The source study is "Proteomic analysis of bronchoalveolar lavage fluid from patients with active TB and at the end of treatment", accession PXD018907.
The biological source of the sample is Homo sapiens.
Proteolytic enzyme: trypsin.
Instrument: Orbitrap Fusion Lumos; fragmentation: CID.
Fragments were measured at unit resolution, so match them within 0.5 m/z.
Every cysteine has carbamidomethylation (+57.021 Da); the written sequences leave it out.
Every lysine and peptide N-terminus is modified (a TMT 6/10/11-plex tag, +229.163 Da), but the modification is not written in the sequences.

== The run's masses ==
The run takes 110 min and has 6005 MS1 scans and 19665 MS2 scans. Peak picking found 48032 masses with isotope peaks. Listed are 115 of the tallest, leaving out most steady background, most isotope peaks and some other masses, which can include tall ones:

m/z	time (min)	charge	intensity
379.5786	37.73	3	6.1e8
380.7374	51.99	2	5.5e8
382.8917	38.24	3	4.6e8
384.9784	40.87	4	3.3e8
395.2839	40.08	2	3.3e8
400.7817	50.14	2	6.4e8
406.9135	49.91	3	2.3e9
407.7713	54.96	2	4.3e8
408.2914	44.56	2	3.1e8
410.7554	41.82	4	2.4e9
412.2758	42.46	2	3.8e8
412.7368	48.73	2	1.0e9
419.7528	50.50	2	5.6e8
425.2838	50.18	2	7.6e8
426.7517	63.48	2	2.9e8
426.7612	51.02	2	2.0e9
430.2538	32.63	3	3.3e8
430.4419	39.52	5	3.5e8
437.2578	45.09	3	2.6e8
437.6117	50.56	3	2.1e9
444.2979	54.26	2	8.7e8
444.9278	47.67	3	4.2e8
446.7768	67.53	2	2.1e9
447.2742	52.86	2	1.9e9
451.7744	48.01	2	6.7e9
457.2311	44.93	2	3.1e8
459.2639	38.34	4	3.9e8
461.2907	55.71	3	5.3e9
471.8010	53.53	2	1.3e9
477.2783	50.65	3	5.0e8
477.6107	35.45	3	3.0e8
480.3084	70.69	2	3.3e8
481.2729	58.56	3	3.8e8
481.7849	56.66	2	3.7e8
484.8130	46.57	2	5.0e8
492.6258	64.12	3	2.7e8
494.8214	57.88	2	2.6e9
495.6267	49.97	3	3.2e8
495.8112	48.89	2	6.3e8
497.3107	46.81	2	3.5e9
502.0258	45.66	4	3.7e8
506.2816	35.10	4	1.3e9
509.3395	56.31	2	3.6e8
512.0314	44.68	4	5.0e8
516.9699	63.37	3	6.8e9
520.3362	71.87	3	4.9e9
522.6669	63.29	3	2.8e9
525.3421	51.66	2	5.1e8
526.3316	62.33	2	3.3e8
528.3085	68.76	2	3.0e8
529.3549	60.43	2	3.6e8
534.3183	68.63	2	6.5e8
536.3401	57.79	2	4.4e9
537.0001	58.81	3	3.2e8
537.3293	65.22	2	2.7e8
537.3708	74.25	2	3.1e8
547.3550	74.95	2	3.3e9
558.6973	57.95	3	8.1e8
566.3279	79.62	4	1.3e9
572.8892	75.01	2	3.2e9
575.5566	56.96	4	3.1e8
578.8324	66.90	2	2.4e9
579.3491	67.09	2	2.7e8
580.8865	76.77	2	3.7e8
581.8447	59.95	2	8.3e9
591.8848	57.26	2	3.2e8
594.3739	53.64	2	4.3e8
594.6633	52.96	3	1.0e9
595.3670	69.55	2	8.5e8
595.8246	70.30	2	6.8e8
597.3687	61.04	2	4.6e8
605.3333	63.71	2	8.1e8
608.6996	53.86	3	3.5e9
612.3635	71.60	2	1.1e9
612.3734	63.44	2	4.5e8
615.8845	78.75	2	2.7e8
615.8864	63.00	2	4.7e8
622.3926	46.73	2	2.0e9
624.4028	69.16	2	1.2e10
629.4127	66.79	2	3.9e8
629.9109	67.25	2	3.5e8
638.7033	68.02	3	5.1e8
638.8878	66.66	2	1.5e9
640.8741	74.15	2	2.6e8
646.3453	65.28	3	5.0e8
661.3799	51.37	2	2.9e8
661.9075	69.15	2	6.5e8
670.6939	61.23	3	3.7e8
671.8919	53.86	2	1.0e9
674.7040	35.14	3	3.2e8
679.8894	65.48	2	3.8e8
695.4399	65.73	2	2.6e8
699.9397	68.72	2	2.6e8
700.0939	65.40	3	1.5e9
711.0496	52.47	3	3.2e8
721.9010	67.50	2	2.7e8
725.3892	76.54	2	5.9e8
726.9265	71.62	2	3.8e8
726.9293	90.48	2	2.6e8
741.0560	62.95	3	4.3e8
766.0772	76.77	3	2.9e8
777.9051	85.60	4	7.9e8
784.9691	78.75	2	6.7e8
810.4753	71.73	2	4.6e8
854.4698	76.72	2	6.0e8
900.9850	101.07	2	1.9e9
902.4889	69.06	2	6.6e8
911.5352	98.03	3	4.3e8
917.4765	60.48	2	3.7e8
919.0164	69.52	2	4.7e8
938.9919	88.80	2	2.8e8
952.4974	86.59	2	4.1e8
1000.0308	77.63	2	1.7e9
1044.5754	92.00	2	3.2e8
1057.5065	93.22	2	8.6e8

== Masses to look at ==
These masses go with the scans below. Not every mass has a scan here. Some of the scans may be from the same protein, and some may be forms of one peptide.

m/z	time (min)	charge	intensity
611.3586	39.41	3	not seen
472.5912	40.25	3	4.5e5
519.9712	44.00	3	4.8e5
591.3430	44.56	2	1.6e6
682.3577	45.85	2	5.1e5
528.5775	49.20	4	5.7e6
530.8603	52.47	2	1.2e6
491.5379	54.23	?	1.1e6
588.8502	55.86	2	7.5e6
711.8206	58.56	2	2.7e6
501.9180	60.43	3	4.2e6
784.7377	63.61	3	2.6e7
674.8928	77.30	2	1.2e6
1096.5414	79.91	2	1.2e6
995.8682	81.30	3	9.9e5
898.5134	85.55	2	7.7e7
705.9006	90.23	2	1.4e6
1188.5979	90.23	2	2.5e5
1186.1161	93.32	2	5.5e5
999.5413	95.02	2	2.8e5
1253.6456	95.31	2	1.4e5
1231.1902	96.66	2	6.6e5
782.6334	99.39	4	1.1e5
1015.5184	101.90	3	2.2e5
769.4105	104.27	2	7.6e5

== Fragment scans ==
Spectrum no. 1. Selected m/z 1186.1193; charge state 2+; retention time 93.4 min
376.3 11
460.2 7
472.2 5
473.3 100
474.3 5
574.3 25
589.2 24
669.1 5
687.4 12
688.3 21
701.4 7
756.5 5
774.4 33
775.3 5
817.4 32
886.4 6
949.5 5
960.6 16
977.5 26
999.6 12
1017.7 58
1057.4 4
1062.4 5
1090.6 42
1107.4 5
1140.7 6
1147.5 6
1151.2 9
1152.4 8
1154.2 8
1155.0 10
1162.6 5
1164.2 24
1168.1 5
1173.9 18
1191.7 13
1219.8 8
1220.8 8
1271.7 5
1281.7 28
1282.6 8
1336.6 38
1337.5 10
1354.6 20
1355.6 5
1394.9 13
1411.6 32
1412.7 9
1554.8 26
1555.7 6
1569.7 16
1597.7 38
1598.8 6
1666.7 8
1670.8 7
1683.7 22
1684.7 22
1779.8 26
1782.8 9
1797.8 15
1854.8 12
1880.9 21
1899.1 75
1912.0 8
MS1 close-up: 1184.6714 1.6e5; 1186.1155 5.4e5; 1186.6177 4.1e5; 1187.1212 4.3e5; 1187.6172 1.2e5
Candidate peptides:
- TEEVECLTYGWSLTPK [99%]
Protein: Coagulation factor XIII B chain (F13B, P05160)
Marked peaks: y1 376.3, y2 473.3, y3 574.3, y4 687.4, y5 774.4, y6 960.6, y7 1017.7, y9 1281.7, y10 1394.9, y11 1554.8, y12 1683.7, y13 1782.8, y14 1912.0, b2 460.2, b3 589.2, b4 688.3, b5 817.4, b6 977.5, b7 1090.6, b9 1354.6, b10 1411.6, b11 1597.7, b13 1797.8, b14 1899.1, y5-18 756.5, y7-18 999.6, y8-18 1162.6, b9-18 1336.6, b12-18 1666.7, b13-18 1779.8, b14-18 1880.9, a6 949.5, a7 1062.4, a11 1569.7, y2 M+1 474.3, y5 M+1 775.3, y9 M+1 1282.6, b9-18 M+1 1337.5, b9 M+1 1355.6, b10 M+1 1412.7, y11 M+1 1555.7, b11 M+1 1598.8

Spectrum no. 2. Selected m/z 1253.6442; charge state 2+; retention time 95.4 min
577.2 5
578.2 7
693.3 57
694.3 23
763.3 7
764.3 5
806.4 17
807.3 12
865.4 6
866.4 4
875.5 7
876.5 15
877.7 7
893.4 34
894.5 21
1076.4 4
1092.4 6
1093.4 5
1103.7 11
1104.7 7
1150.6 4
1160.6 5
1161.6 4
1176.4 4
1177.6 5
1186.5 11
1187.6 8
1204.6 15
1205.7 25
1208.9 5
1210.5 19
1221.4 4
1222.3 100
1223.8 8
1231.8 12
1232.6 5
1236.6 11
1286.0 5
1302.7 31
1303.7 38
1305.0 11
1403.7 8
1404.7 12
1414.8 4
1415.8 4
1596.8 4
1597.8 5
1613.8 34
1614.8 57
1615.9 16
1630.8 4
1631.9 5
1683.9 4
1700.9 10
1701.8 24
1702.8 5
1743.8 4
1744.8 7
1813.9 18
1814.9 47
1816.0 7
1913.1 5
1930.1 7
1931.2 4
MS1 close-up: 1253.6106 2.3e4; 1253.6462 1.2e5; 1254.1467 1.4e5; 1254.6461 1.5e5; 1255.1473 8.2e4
Candidate peptides:
- QGYDLSPLTPLSELSVQCNR [99%]
Protein: Coagulation factor XIII B chain (F13B, P05160)
Marked peaks: y4 577.2, y6 763.3, y9 1092.4, y10 1205.7, y11 1302.7, y12 1403.7, y14 1613.8, y15 1700.9, y16 1813.9, b3 578.2, b4 693.3, b5 806.4, b6 893.4, b8 1103.7, b9 1204.6, b11 1414.8, b13 1630.8, b14 1743.8, b16 1930.1, y14-17 1596.8, y15-17 1683.9, b6-18 875.5, b9-18 1186.5, b16-17 1913.1, a6 865.4, y7 or b6-17 876.5, b4 M+1 694.3, b6 M+1 894.5, b8 M+1 1104.7, b11 M+1 1415.8, b13 M+1 1631.9, b16 M+1 1931.2

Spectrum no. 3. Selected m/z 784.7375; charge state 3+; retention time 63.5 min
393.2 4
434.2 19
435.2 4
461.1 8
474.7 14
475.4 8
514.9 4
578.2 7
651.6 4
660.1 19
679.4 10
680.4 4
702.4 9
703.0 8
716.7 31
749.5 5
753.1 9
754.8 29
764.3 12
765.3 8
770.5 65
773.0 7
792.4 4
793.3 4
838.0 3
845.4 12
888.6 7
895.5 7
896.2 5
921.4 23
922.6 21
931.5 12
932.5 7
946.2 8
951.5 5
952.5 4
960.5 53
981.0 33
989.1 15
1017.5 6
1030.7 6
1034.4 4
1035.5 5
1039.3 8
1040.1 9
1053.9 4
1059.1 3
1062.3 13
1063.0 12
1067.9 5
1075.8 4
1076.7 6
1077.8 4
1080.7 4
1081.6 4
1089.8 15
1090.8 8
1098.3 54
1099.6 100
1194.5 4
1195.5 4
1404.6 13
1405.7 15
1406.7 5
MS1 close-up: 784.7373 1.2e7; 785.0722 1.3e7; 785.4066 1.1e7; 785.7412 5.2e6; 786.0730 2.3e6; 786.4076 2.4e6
Candidate peptides:
- YGQTIRPICLPCTEGTTR [99%]
Protein: Complement factor B (CFB, P00751)
Marked peaks: y4 434.2, y8 921.4, y9 1034.4, y10 1194.5, y12 1404.6, y12^2 703.0, b1 393.2, b3 578.2, b4 679.4, b5 792.4, b6^2 474.7, b9^2 660.1, b10^2 716.7, b12^2 845.4, b13^2 895.5, b16^2 1039.3, b17^2 1089.8, b6-17 931.5, y4 M+1 435.2, b4 M+1 680.4, b6-17 M+1 932.5, y10 M+1 1195.5

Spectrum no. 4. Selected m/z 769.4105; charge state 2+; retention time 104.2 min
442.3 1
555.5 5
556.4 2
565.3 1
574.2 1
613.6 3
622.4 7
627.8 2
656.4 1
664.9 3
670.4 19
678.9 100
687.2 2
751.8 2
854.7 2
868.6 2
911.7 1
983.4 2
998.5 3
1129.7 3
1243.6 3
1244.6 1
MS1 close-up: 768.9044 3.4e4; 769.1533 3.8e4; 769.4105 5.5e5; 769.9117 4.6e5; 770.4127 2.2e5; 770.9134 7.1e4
Candidate peptides:
- IVLDPSGSMNIY [99%]
Protein: Complement factor B (CFB, P00751)
Marked peaks: y8 868.6, b3 555.5, b4 670.4, b6 854.7, b8 998.5, b9 1129.7, b10 1243.6, b3 M+1 556.4, b10 M+1 1244.6

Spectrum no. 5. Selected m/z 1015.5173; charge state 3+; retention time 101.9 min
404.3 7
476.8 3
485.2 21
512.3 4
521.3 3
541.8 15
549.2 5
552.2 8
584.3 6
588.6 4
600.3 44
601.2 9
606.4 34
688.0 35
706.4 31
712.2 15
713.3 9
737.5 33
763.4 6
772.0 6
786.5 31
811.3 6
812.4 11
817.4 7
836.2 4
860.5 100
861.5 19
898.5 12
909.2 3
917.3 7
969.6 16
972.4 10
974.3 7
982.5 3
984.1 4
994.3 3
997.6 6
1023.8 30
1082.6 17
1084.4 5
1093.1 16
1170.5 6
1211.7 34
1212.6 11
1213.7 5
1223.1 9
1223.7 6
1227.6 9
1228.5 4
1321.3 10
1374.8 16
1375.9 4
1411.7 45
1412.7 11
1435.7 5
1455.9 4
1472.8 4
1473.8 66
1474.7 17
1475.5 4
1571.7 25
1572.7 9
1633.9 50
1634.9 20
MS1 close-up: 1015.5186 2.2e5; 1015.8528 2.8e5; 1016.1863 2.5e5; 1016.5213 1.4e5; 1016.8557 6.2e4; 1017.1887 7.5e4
Candidate peptides:
- LLQEGQALEYVCPSGFYPYPVQTR [99%]
Protein: Complement factor B (CFB, P00751)
Marked peaks: y3 404.3, y5 600.3, y6 763.4, y7 860.5, y8^2 512.3, y9 1170.5, y10 1227.6, y12 1411.7, y12^2 706.4, y13 1571.7, y13^2 786.5, b3 584.3, b6 898.5, b7 969.6, b8 1082.6, b8^2 541.8, b9 1211.7, b9^2 606.4, b10 1374.8, b10^2 688.0, b11 1473.8, b11^2 737.5, b12 1633.9, b12^2 817.4, b17^2 1093.1, b19^2 1223.1, b21^2 1321.3, b23^2 1435.7, y5 M+1 601.2, y7 M+1 861.5, b9 M+1 1212.6, y10 M+1 1228.5, b10 M+1 1375.9, y12 M+1 1412.7, b11 M+1 1474.7, y13 M+1 1572.7, b12 M+1 1634.9

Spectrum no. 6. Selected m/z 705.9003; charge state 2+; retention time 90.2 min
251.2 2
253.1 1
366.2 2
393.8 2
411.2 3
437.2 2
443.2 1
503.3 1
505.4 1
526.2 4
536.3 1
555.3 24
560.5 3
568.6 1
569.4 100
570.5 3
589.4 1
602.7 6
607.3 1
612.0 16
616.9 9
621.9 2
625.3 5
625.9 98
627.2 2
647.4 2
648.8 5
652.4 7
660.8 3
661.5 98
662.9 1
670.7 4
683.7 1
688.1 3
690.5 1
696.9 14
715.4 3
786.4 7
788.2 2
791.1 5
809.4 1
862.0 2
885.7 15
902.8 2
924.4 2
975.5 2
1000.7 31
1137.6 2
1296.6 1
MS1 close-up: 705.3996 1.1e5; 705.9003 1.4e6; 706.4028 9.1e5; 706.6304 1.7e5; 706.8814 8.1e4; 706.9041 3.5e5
Candidate peptides:
- SWVLAVDHLAA [99%]
Protein: Protein LEG1 homolog (LEG1, Q6P5S2)
Marked peaks: y4 411.2, y5 526.2, y6 625.3, b4 715.4, b5 786.4, b6 885.7, b7 1000.7, b8 1137.6, b8^2 569.4, b9^2 625.9, b10^2 661.5, b9-18^2 616.9, prec-18^2 696.9

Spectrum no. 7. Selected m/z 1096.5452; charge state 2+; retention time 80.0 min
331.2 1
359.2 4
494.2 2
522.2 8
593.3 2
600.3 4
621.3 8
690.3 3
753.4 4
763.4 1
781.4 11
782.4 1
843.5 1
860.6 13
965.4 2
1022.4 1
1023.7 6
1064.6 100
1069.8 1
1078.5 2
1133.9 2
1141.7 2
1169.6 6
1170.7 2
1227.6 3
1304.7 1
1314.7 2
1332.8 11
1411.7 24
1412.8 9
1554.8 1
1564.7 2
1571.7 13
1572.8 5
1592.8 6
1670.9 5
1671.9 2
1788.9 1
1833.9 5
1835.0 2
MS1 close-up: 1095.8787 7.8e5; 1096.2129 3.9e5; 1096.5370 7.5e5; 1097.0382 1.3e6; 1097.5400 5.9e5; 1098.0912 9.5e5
Compared with scan 5, the neutral mass is about 852.45 Da lighter. Recurring here: scan 5's y5, y7, y10, y12 and y13. Moved by the same mass: scan 5's b9 to 359.2 (b1 here), b10 to 522.2 (b2 here), b11 to 621.3 (b3 here), b12 to 781.4 (b4 here).
Candidate peptides:
- EYVCPSGFYPYPVQTR [90%]
Protein: Complement factor B (CFB, P00751)
Marked peaks: y5 600.3, y7 860.6, y8 1023.7, y10 1227.6, y12 1411.7, y13 1571.7, y14 1670.9, y15 1833.9, b1 359.2, b2 522.2, b3 621.3, b4 781.4, b8 1169.6, b9 1332.8, b11 1592.8, b13 1788.9, y7-17 843.5, a1 331.2, a2 494.2, a3 593.3, a4 753.4, a8 1141.7, b4 M+1 782.4, y12 M+1 1412.8, y13 M+1 1572.8, y15 M+1 1835.0

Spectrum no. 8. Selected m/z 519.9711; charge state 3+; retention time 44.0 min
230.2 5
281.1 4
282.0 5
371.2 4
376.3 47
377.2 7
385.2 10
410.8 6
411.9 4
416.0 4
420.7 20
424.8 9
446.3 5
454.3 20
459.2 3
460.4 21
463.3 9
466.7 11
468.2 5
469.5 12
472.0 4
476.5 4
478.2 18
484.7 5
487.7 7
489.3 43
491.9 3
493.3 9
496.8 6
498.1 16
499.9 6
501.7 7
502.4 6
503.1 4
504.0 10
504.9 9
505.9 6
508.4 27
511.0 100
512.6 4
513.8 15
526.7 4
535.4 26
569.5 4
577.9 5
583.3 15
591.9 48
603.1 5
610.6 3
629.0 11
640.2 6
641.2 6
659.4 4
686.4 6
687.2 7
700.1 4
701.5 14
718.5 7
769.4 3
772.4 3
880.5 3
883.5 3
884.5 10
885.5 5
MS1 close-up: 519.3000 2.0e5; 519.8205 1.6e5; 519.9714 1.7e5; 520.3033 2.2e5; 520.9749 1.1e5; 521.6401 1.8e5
Candidate peptides:
- HTSTLADNIK [99%]
Protein: Protein LEG1 homolog (LEG1, Q6P5S2)
Marked peaks: y1 376.3, y2 489.3, y4 718.5, y7^2 502.4, b2 468.2, b5 769.4, b5^2 385.2, b6^2 420.7, b7^2 478.2, b8^2 535.4, b9^2 591.9, y7-18^2 493.3, b7-18^2 469.5, b9-17^2 or b9-18^2 583.3, y1 M+1 377.2

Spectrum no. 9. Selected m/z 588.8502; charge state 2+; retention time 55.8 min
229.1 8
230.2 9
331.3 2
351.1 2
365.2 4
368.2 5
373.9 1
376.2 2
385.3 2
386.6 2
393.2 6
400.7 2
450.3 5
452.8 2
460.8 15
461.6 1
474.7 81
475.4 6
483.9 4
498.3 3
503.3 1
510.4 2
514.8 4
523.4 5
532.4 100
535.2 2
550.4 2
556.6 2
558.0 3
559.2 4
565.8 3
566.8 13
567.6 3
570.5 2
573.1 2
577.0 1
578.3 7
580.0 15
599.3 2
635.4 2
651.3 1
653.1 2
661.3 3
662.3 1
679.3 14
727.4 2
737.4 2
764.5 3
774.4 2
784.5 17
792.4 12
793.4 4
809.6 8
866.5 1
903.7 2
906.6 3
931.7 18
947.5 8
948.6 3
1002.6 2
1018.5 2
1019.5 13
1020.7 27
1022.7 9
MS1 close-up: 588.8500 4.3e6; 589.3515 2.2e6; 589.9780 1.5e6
Compared with scan 3, this peptide measures about 1175.50 Da lighter. Shared peaks include that scan's b1, b3, b4, b5 and b6^2. Moved by the same mass: scan 3's y12 to 229.1 (y2 here).
Candidate peptides:
- YGQTIRPI [99%]
Protein: Complement factor B (CFB, P00751)
Marked peaks: y2 229.1, y3 385.3, y4 498.3, y5 599.3, y6 727.4, y7 784.5, b1 393.2, b2 450.3, b3 578.3, b4 679.3, b5 792.4, b6 948.6, b6^2 474.7, y3-17 368.2, b4-18 661.3, b5-18 774.4, a1 365.2, a5 764.5, prec-18^2 580.0, b5 M+1 793.4

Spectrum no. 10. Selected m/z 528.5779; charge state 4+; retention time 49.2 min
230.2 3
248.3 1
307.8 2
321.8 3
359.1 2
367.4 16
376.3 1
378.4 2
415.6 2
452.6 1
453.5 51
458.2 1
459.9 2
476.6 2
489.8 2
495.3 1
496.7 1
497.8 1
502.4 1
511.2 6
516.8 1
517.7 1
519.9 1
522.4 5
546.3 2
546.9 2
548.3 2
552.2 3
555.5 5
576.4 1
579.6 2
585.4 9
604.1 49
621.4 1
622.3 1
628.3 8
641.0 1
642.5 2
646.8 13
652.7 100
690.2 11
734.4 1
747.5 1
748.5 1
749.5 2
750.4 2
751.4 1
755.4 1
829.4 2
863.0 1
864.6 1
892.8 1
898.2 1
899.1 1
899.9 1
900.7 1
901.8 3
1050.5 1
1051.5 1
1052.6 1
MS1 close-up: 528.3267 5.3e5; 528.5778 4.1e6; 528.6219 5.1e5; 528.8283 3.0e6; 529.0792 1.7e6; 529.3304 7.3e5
Candidate peptides:
- EVYIKN[+0.9840]GDKK [98%]
Protein: Complement factor B (CFB, P00751)
Marked peaks: y2^2 367.4, y4^2 453.5, y5^2 511.2, y8^3 552.2, y9^3 585.4, b6^2 604.1, b8^2 690.2

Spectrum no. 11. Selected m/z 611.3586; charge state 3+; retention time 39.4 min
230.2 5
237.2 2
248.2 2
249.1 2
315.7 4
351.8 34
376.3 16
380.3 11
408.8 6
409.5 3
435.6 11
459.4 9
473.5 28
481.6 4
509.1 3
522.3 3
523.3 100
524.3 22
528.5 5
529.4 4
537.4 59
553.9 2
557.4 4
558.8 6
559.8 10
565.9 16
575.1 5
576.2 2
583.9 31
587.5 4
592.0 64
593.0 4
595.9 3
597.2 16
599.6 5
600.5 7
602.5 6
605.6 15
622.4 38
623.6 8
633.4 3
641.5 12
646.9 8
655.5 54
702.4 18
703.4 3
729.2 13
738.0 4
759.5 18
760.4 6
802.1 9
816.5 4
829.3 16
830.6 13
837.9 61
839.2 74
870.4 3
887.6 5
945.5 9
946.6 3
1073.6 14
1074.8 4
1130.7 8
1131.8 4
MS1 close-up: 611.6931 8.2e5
Candidate peptides:
- KDNEQHVFK [99%]
Protein: Complement factor B (CFB, P00751)
Marked peaks: y1 376.3, y2 523.3, y3 622.4, y4 759.5, y4^2 380.3, y5 887.6, y7 1130.7, y7^2 565.9, b1 587.5, b2 702.4, b2^2 351.8, b3 816.5, b3^2 408.8, b4 945.5, b4^2 473.5, b5 1073.6, b5^2 537.4, b7^2 655.5, b8^2 729.2, b6-18^2 or b6-17^2 597.2, y2 M+1 524.3, y3 M+1 623.6, b2 M+1 703.4, y4 M+1 760.4, b4 M+1 946.6, b5 M+1 1074.8, y7 M+1 1131.8

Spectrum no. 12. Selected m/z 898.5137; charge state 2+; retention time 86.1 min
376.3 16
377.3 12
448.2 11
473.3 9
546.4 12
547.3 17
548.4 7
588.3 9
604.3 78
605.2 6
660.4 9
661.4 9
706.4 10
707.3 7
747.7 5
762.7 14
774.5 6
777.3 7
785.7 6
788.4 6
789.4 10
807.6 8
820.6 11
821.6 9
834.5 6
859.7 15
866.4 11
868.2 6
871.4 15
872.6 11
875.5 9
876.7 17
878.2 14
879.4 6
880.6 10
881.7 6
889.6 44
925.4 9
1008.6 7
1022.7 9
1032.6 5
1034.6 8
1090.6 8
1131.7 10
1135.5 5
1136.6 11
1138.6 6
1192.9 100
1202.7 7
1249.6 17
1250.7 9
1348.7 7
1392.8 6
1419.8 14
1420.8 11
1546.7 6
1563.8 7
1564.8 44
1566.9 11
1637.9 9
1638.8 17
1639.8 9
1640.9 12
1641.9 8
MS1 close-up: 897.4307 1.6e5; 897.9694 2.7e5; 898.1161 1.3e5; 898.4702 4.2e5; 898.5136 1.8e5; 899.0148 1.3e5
Candidate peptides:
- TTNESLLTSFPK [90%]
Protein: RB1-inducible coiled-coil protein 1 (RB1CC1, Q8TDY2)
Marked peaks: y1 376.3, y2 473.3, y7 1034.6, b3 546.4, b5 762.7, b6 875.5, a11 1392.8, prec-18^2 889.6

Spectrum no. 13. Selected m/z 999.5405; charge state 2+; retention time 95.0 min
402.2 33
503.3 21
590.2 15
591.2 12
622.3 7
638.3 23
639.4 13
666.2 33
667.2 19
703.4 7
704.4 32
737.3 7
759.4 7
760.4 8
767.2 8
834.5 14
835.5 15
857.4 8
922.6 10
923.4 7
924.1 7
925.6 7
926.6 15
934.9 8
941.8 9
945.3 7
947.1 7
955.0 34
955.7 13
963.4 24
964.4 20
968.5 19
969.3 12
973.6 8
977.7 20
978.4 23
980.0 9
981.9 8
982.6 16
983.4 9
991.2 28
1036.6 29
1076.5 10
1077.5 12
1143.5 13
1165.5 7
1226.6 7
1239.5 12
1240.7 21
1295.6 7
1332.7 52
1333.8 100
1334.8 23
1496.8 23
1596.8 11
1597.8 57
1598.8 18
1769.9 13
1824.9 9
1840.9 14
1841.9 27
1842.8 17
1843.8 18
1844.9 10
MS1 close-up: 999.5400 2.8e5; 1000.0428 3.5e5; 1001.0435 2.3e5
Candidate peptides:
- GDTYPAELYITGSILR [99%]
Protein: Coagulation factor XIII B chain (F13B, P05160)
Marked peaks: y7 759.4, y8 922.6, y12 1332.7, y14 1596.8, b2 402.2, b3 503.3, b4 666.2, b6 834.5, b7 963.4, b8 1076.5, b9 1239.5, b13 1597.8, b7-18 945.3, a4 638.3, b4 M+1 667.2, y8 M+1 923.4, b13 M+1 1598.8

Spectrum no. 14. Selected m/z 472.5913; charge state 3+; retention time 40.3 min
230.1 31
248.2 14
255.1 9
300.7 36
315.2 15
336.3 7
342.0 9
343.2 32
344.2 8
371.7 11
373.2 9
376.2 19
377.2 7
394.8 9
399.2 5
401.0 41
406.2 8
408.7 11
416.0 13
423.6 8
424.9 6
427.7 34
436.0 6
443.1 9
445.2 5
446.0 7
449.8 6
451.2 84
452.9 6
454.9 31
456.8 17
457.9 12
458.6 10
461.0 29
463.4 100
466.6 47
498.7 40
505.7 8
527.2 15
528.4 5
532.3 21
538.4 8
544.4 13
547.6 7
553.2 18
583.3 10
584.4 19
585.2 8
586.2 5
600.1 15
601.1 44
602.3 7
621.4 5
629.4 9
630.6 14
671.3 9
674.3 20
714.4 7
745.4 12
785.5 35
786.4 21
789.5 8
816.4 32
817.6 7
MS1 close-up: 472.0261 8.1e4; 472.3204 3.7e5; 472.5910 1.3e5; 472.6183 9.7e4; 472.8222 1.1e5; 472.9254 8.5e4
Candidate peptides:
- SPLFAAHGGSSR [90%]
Protein: Glutamine-dependent NAD(+) synthetase (NADSYN1, Q6IA69)
Marked peaks: y4 406.2, y6 600.1, y6^2 300.7, y7 671.3, y7^2 336.3, y8^2 371.7, b3 527.2, b4 674.3, b5 745.4, b6 816.4, b6^2 408.7, b8^2 505.7, b11^2 621.4, y5-17 446.0, prec-18^3 466.6, b6 M+1 817.6

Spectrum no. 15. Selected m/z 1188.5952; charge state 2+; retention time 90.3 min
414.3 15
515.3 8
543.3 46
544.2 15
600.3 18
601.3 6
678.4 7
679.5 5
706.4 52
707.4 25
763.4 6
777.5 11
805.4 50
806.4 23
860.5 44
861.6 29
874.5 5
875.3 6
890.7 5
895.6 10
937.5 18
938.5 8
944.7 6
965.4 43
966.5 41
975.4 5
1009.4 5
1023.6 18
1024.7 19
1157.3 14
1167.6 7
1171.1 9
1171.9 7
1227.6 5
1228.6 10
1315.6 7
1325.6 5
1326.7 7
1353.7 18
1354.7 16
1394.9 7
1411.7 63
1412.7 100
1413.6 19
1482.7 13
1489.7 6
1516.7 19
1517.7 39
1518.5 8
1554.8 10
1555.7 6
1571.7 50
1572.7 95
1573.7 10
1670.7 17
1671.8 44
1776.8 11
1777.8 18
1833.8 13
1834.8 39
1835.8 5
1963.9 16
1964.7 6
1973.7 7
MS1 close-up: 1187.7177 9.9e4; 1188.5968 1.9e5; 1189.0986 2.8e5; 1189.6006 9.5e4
Against scan 7, the neutral mass is about 184.10 Da heavier. Recurring here: scan 7's y5, y7, y8, y10, y12, y13, y14 and y15. Shifted by that mass: scan 7's b1 to 543.3 (b3 here), b2 to 706.4 (b4 here), b3 to 805.4 (b5 here), b4 to 965.4 (b6 here), b8 to 1353.7 (b10 here).
Candidate peptides:
- ALEYVCPSGFYPYPVQTR [99%]
Protein: Complement factor B (CFB, P00751)
Marked peaks: y5 600.3, y6 763.4, y7 860.5, y8 1023.6, y10 1227.6, y12 1411.7, y13 1571.7, y14 1670.7, y15 1833.8, b2 414.3, b3 543.3, b4 706.4, b5 805.4, b6 965.4, b10 1353.7, b11 1516.7, b13 1776.8, y13-17 1554.8, a3 515.3, a4 678.4, a5 777.5, a6 937.5, a10 1325.6, b3 M+1 544.2, y5 M+1 601.3, b4 M+1 707.4, b5 M+1 806.4, y7 M+1 861.6, b10 M+1 1354.7, y13-17 M+1 1555.7

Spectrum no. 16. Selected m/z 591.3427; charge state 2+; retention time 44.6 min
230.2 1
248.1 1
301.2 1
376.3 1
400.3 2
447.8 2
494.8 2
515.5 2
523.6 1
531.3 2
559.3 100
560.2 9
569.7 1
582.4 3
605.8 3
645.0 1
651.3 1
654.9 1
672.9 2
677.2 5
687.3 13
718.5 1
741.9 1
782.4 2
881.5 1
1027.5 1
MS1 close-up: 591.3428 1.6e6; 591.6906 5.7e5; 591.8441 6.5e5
Candidate peptides:
- AVMGAM[+15.9949]K [85%]
- something unlisted [15%]
Protein: Xaa-Pro dipeptidase (PEPD, P12955)
Marked peaks: y1 376.3, b2 400.3, prec-18^2 582.4

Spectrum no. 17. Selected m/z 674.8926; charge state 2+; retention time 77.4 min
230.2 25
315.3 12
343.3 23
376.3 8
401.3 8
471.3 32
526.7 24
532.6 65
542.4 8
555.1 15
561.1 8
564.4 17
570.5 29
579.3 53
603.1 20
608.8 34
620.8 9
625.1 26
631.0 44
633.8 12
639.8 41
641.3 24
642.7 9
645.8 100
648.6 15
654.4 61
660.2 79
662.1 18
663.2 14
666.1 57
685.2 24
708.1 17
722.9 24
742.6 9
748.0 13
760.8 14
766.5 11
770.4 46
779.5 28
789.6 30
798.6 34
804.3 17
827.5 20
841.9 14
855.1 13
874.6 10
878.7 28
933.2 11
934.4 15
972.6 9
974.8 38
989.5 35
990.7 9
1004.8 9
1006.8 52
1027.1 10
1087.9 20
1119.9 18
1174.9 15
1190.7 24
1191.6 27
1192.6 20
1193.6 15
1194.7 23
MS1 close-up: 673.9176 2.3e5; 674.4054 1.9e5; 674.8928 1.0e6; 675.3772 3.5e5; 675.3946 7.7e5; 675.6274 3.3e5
Candidate peptides:
- LQVAEGFISR [99%]
Protein: Macrophage-capping protein (CAPG, P40121)
Marked peaks: y5 579.3, y7 779.5, y8 878.7, y9 1006.8, b1 343.3, b2 471.3, b3 570.5, b4 641.3, b5 770.4, b6 827.5, b7 974.8, b9 1174.9, a1 315.3, a3 542.4, prec-18^2 666.1

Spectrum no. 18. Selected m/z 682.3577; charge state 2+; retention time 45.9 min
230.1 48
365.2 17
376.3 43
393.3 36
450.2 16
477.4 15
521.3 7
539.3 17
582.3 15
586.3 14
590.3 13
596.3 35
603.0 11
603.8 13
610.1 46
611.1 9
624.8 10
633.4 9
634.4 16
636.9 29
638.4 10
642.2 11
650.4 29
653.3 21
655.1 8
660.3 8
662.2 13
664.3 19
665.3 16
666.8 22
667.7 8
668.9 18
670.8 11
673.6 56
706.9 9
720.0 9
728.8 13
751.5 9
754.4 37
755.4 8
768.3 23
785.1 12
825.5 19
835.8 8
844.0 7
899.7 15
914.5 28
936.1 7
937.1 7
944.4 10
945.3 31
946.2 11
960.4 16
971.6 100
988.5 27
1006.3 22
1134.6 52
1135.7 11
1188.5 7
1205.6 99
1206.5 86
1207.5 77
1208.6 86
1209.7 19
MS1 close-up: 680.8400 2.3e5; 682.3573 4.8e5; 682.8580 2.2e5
Candidate peptides:
- YGCASGYK [80%]
- something unlisted [20%]
Protein: Coagulation factor XIII B chain (F13B, P05160), if the peptide is right
Marked peaks: y1 376.3, y2 539.3, y3 596.3, y5 754.4, y6 914.5, y7 971.6, b1 393.3, b2 450.2, b3 610.1, b5 768.3, b6 825.5, b7 988.5, y2-18 521.3, a1 365.2, a3 582.3, prec-18^2 673.6, b3 M+1 611.1, y5 M+1 755.4

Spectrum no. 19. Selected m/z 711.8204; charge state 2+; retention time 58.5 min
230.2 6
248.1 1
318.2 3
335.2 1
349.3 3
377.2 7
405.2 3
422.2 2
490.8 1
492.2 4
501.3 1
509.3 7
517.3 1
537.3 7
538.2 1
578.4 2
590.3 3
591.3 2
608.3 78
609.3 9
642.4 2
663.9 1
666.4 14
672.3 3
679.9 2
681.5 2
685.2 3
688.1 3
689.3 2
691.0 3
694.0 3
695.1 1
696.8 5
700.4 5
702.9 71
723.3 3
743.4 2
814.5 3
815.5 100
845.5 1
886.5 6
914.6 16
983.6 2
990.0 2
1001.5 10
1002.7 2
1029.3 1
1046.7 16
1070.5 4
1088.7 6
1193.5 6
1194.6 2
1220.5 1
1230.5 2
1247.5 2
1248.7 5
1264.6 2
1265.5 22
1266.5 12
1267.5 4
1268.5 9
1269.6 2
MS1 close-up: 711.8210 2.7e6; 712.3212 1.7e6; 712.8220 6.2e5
Candidate peptides:
- FCYDVSSCR [99%]
Protein: Protein LEG1 homolog (LEG1, Q6P5S2)
Marked peaks: y5 608.3, y6 723.3, y8 1046.7, b1 377.2, b2 537.3, b3 700.4, b4 815.5, b5 914.6, b6 1001.5, b7 1088.7, b8 1248.7, y2-17 318.2, y3-17 405.2, y4-17 492.2, y5-18 590.3, b6-18 983.6, b7-18 1070.5, a1 349.3, a3 672.3, prec-18^2 702.9, b2 M+1 538.2, y5 M+1 609.3, b6 M+1 1002.7

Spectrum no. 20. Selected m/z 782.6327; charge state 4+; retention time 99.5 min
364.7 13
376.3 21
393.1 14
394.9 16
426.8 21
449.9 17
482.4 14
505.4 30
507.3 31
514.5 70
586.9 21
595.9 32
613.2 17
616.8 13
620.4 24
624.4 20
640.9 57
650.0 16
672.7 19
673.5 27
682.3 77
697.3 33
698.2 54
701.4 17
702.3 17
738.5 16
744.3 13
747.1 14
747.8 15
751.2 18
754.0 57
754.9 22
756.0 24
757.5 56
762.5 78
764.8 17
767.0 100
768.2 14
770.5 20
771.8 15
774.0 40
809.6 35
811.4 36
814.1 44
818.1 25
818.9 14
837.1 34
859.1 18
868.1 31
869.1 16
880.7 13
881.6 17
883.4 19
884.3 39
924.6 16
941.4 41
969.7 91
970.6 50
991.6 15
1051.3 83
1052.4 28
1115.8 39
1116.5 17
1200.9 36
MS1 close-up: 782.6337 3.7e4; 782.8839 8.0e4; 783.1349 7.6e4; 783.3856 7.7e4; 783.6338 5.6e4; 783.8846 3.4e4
Candidate peptides:
- M[+15.9949]VHN[+0.9840]GIEYGDMQLICEAYHLMK [85%]
- MVH[+15.9949]N[+0.9840]GIEYGDMQLICEAYHLMK [10%]
Positional isomers that this scan does not fully resolve.
Protein: 6-phosphogluconate dehydrogenase, decarboxylating (PGD, P52209)
Marked peaks (first sequence): y1 376.3, y2 507.3, y3 620.4, y4 757.5, y6 991.6, y10^2 754.0, y11^2 818.1, y12^2 883.4, y13^2 941.4, y14^2 969.7, y15^2 1051.3, y16^2 1115.8, y16^3 744.3, y18^2 1200.9, b3 613.2, b4^2 364.7, b6^2 449.9, b7^2 514.5, b8^2 595.9, b9^2 624.4, b11^2 747.8, b12^2 811.4, b13^2 868.1, b14^2 924.6, b19^3 837.1, b13-18^2 859.1

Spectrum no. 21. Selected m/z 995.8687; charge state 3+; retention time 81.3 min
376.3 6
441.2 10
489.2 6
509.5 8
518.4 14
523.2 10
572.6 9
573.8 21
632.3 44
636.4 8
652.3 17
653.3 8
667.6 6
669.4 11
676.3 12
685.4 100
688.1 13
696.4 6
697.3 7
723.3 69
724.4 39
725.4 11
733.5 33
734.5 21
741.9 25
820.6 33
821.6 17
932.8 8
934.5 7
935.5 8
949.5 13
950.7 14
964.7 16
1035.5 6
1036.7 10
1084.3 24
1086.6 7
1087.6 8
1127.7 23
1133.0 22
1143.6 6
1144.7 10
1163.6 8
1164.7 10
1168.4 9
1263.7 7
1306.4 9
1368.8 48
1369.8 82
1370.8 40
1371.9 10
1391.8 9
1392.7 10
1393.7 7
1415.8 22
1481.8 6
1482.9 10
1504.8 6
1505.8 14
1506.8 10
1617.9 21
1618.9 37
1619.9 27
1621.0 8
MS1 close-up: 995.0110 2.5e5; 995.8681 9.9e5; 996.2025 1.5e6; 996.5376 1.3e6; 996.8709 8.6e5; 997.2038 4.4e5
Candidate peptides:
- MQYAPNTQVEILPQGHESPIFK [99%]
Protein: Macrophage-capping protein (CAPG, P40121)
Marked peaks: y1 376.3, y2 523.2, y4 733.5, y5 820.6, y6 949.5, y7 1086.6, y8 1143.6, y8^2 572.6, y10 1368.8, y11 1481.8, b2 489.2, b3 652.3, b4 723.3, b6 934.5, b7 1035.5, b7^2 518.4, b8 1163.6, b10 1391.8, b10^2 696.4, b11 1504.8, b12 1617.9, b15^2 950.7, y3 or y9^2 636.4, b3 M+1 653.3, b4 M+1 724.4, y4 M+1 734.5, y5 M+1 821.6

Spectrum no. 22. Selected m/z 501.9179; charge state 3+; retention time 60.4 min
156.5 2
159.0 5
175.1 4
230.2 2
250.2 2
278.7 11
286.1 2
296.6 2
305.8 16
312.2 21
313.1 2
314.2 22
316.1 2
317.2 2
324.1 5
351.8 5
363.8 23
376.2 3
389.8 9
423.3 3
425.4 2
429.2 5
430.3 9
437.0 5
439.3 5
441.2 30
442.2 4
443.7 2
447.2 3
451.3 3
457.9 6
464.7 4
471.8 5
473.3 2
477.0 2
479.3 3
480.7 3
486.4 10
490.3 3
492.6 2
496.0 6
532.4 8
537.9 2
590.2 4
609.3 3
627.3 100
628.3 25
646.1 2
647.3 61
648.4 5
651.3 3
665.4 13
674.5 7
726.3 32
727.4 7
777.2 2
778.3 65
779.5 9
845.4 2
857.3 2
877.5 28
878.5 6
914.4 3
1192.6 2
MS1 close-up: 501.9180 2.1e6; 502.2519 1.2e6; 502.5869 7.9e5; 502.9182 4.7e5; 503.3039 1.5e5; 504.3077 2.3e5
Candidate peptides:
- SLCGMVWEHR [99%]
Protein: Complement factor B (CFB, P00751)
Marked peaks: y1 175.1, y2 312.2, y3 441.2, y4 627.3, y4^2 314.2, y5 726.3, y5^2 363.8, y6 857.3, y6^2 429.2, y7 914.4, y7^2 457.9, y7^3 305.8, b1 317.2, b2 430.3, b3 590.2, b4 647.3, b5 778.3, b5^2 389.8, b6 877.5, b6^2 439.3, b7^2 532.4, b8 1192.6, b9^2 665.4, y3-18 423.3, y4-18 609.3, imm W 159.0, y3 M+1 442.2, y4 M+1 628.3, b4 M+1 648.4, y5 M+1 727.4, b5 M+1 779.5, b6 M+1 878.5

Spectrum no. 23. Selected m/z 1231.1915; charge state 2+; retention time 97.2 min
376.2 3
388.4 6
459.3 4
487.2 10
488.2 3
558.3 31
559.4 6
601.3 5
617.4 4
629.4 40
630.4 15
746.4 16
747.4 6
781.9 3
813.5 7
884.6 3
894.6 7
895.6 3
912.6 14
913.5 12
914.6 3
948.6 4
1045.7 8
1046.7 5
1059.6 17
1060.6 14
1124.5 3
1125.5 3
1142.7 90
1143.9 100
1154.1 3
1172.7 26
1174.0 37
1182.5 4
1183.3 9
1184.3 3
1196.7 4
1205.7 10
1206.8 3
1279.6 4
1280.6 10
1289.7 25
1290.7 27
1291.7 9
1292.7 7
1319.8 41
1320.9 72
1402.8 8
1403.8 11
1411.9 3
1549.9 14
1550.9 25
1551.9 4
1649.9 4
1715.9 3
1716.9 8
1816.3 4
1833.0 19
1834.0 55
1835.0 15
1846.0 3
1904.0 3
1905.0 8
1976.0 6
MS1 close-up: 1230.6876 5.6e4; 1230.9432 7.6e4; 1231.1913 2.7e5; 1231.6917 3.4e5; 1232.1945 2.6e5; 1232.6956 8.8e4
Candidate peptides:
- GTVAAPSVFIFPPSDEQLK [99%]
Protein: Immunoglobulin kappa light chain (P0DOX7)
Marked peaks: y1 376.2, y3 617.4, y4 746.4, y6 948.6, y7 1045.7, y8 1142.7, y9 1289.7, y10 1402.8, y11 1549.9, y14 1833.0, y15 1904.0, b2 388.4, b3 487.2, b4 558.3, b5 629.4, b7 813.5, b8 912.6, b9 1059.6, b10 1172.7, b11 1319.8, b15 1715.9, y8-18 1124.5, b8-18 894.6, a3 459.3, a5 601.3, a8 884.6, b3 M+1 488.2, b4 M+1 559.4, b5 M+1 630.4, y4 M+1 747.4, b8-18 M+1 895.6, y7 M+1 1046.7, b9 M+1 1060.6

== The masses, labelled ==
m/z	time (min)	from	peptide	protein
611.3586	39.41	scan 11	KDNEQHVFK	CFB
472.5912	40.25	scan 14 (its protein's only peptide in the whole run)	SPLFAAHGGSSR	NADSYN1 (rests on one peptide)
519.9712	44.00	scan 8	HTSTLADNIK	LEG1
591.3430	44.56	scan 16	AVMGAM[+15.9949]K	PEPD
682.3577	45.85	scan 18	YGCASGYK (uncertain)	F13B, if the peptide is right
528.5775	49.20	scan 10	EVYIKN[+0.9840]GDKK	CFB
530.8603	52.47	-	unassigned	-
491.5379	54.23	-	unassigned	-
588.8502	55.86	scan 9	YGQTIRPI	CFB
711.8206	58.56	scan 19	FCYDVSSCR	LEG1
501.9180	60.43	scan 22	SLCGMVWEHR	CFB
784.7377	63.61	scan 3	YGQTIRPICLPCTEGTTR	CFB
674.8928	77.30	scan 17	LQVAEGFISR	CAPG
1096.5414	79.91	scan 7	EYVCPSGFYPYPVQTR	CFB
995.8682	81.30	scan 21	MQYAPNTQVEILPQGHESPIFK	CAPG
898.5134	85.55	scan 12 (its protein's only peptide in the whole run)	TTNESLLTSFPK	RB1CC1 (rests on one peptide)
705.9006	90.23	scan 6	SWVLAVDHLAA	LEG1
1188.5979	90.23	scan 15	ALEYVCPSGFYPYPVQTR	CFB
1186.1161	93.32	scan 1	TEEVECLTYGWSLTPK	F13B
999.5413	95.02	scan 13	GDTYPAELYITGSILR	F13B
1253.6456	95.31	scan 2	QGYDLSPLTPLSELSVQCNR	F13B
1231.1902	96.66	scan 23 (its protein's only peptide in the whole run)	GTVAAPSVFIFPPSDEQLK	Immunoglobulin kappa light chain (P0DOX7) (rests on one peptide)
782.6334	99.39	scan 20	M[+15.9949]VHN[+0.9840]GIEYGDMQLICEAYHLMK (site uncertain)	PGD
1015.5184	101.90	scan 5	LLQEGQALEYVCPSGFYPYPVQTR	CFB
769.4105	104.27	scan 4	IVLDPSGSMNIY	CFB

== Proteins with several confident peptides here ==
- Scans 1, 2 and 13: 3 peptides of Coagulation factor XIII B chain (F13B, P05160). These scans cover residues 192-207, 488-507 and 618-633 of its 661 residues. Scan 18 may belong here too.
- Scans 3, 4, 5, 7, 9, 10, 11, 15 and 22: 9 peptides of Complement factor B (CFB, P00751). These scans cover residues 51-74, 261-272, 446-454, 476-485, 588-605 and 644-653 of its 764 residues.
- Scans 6, 8 and 19: 3 peptides of Protein LEG1 homolog (LEG1, Q6P5S2). These scans cover residues 168-176, 211-220 and 239-249 of its 330 residues.
- Scans 17 and 21: 2 peptides of Macrophage-capping protein (CAPG, P40121). These scans cover residues 310-341 of its 348 residues.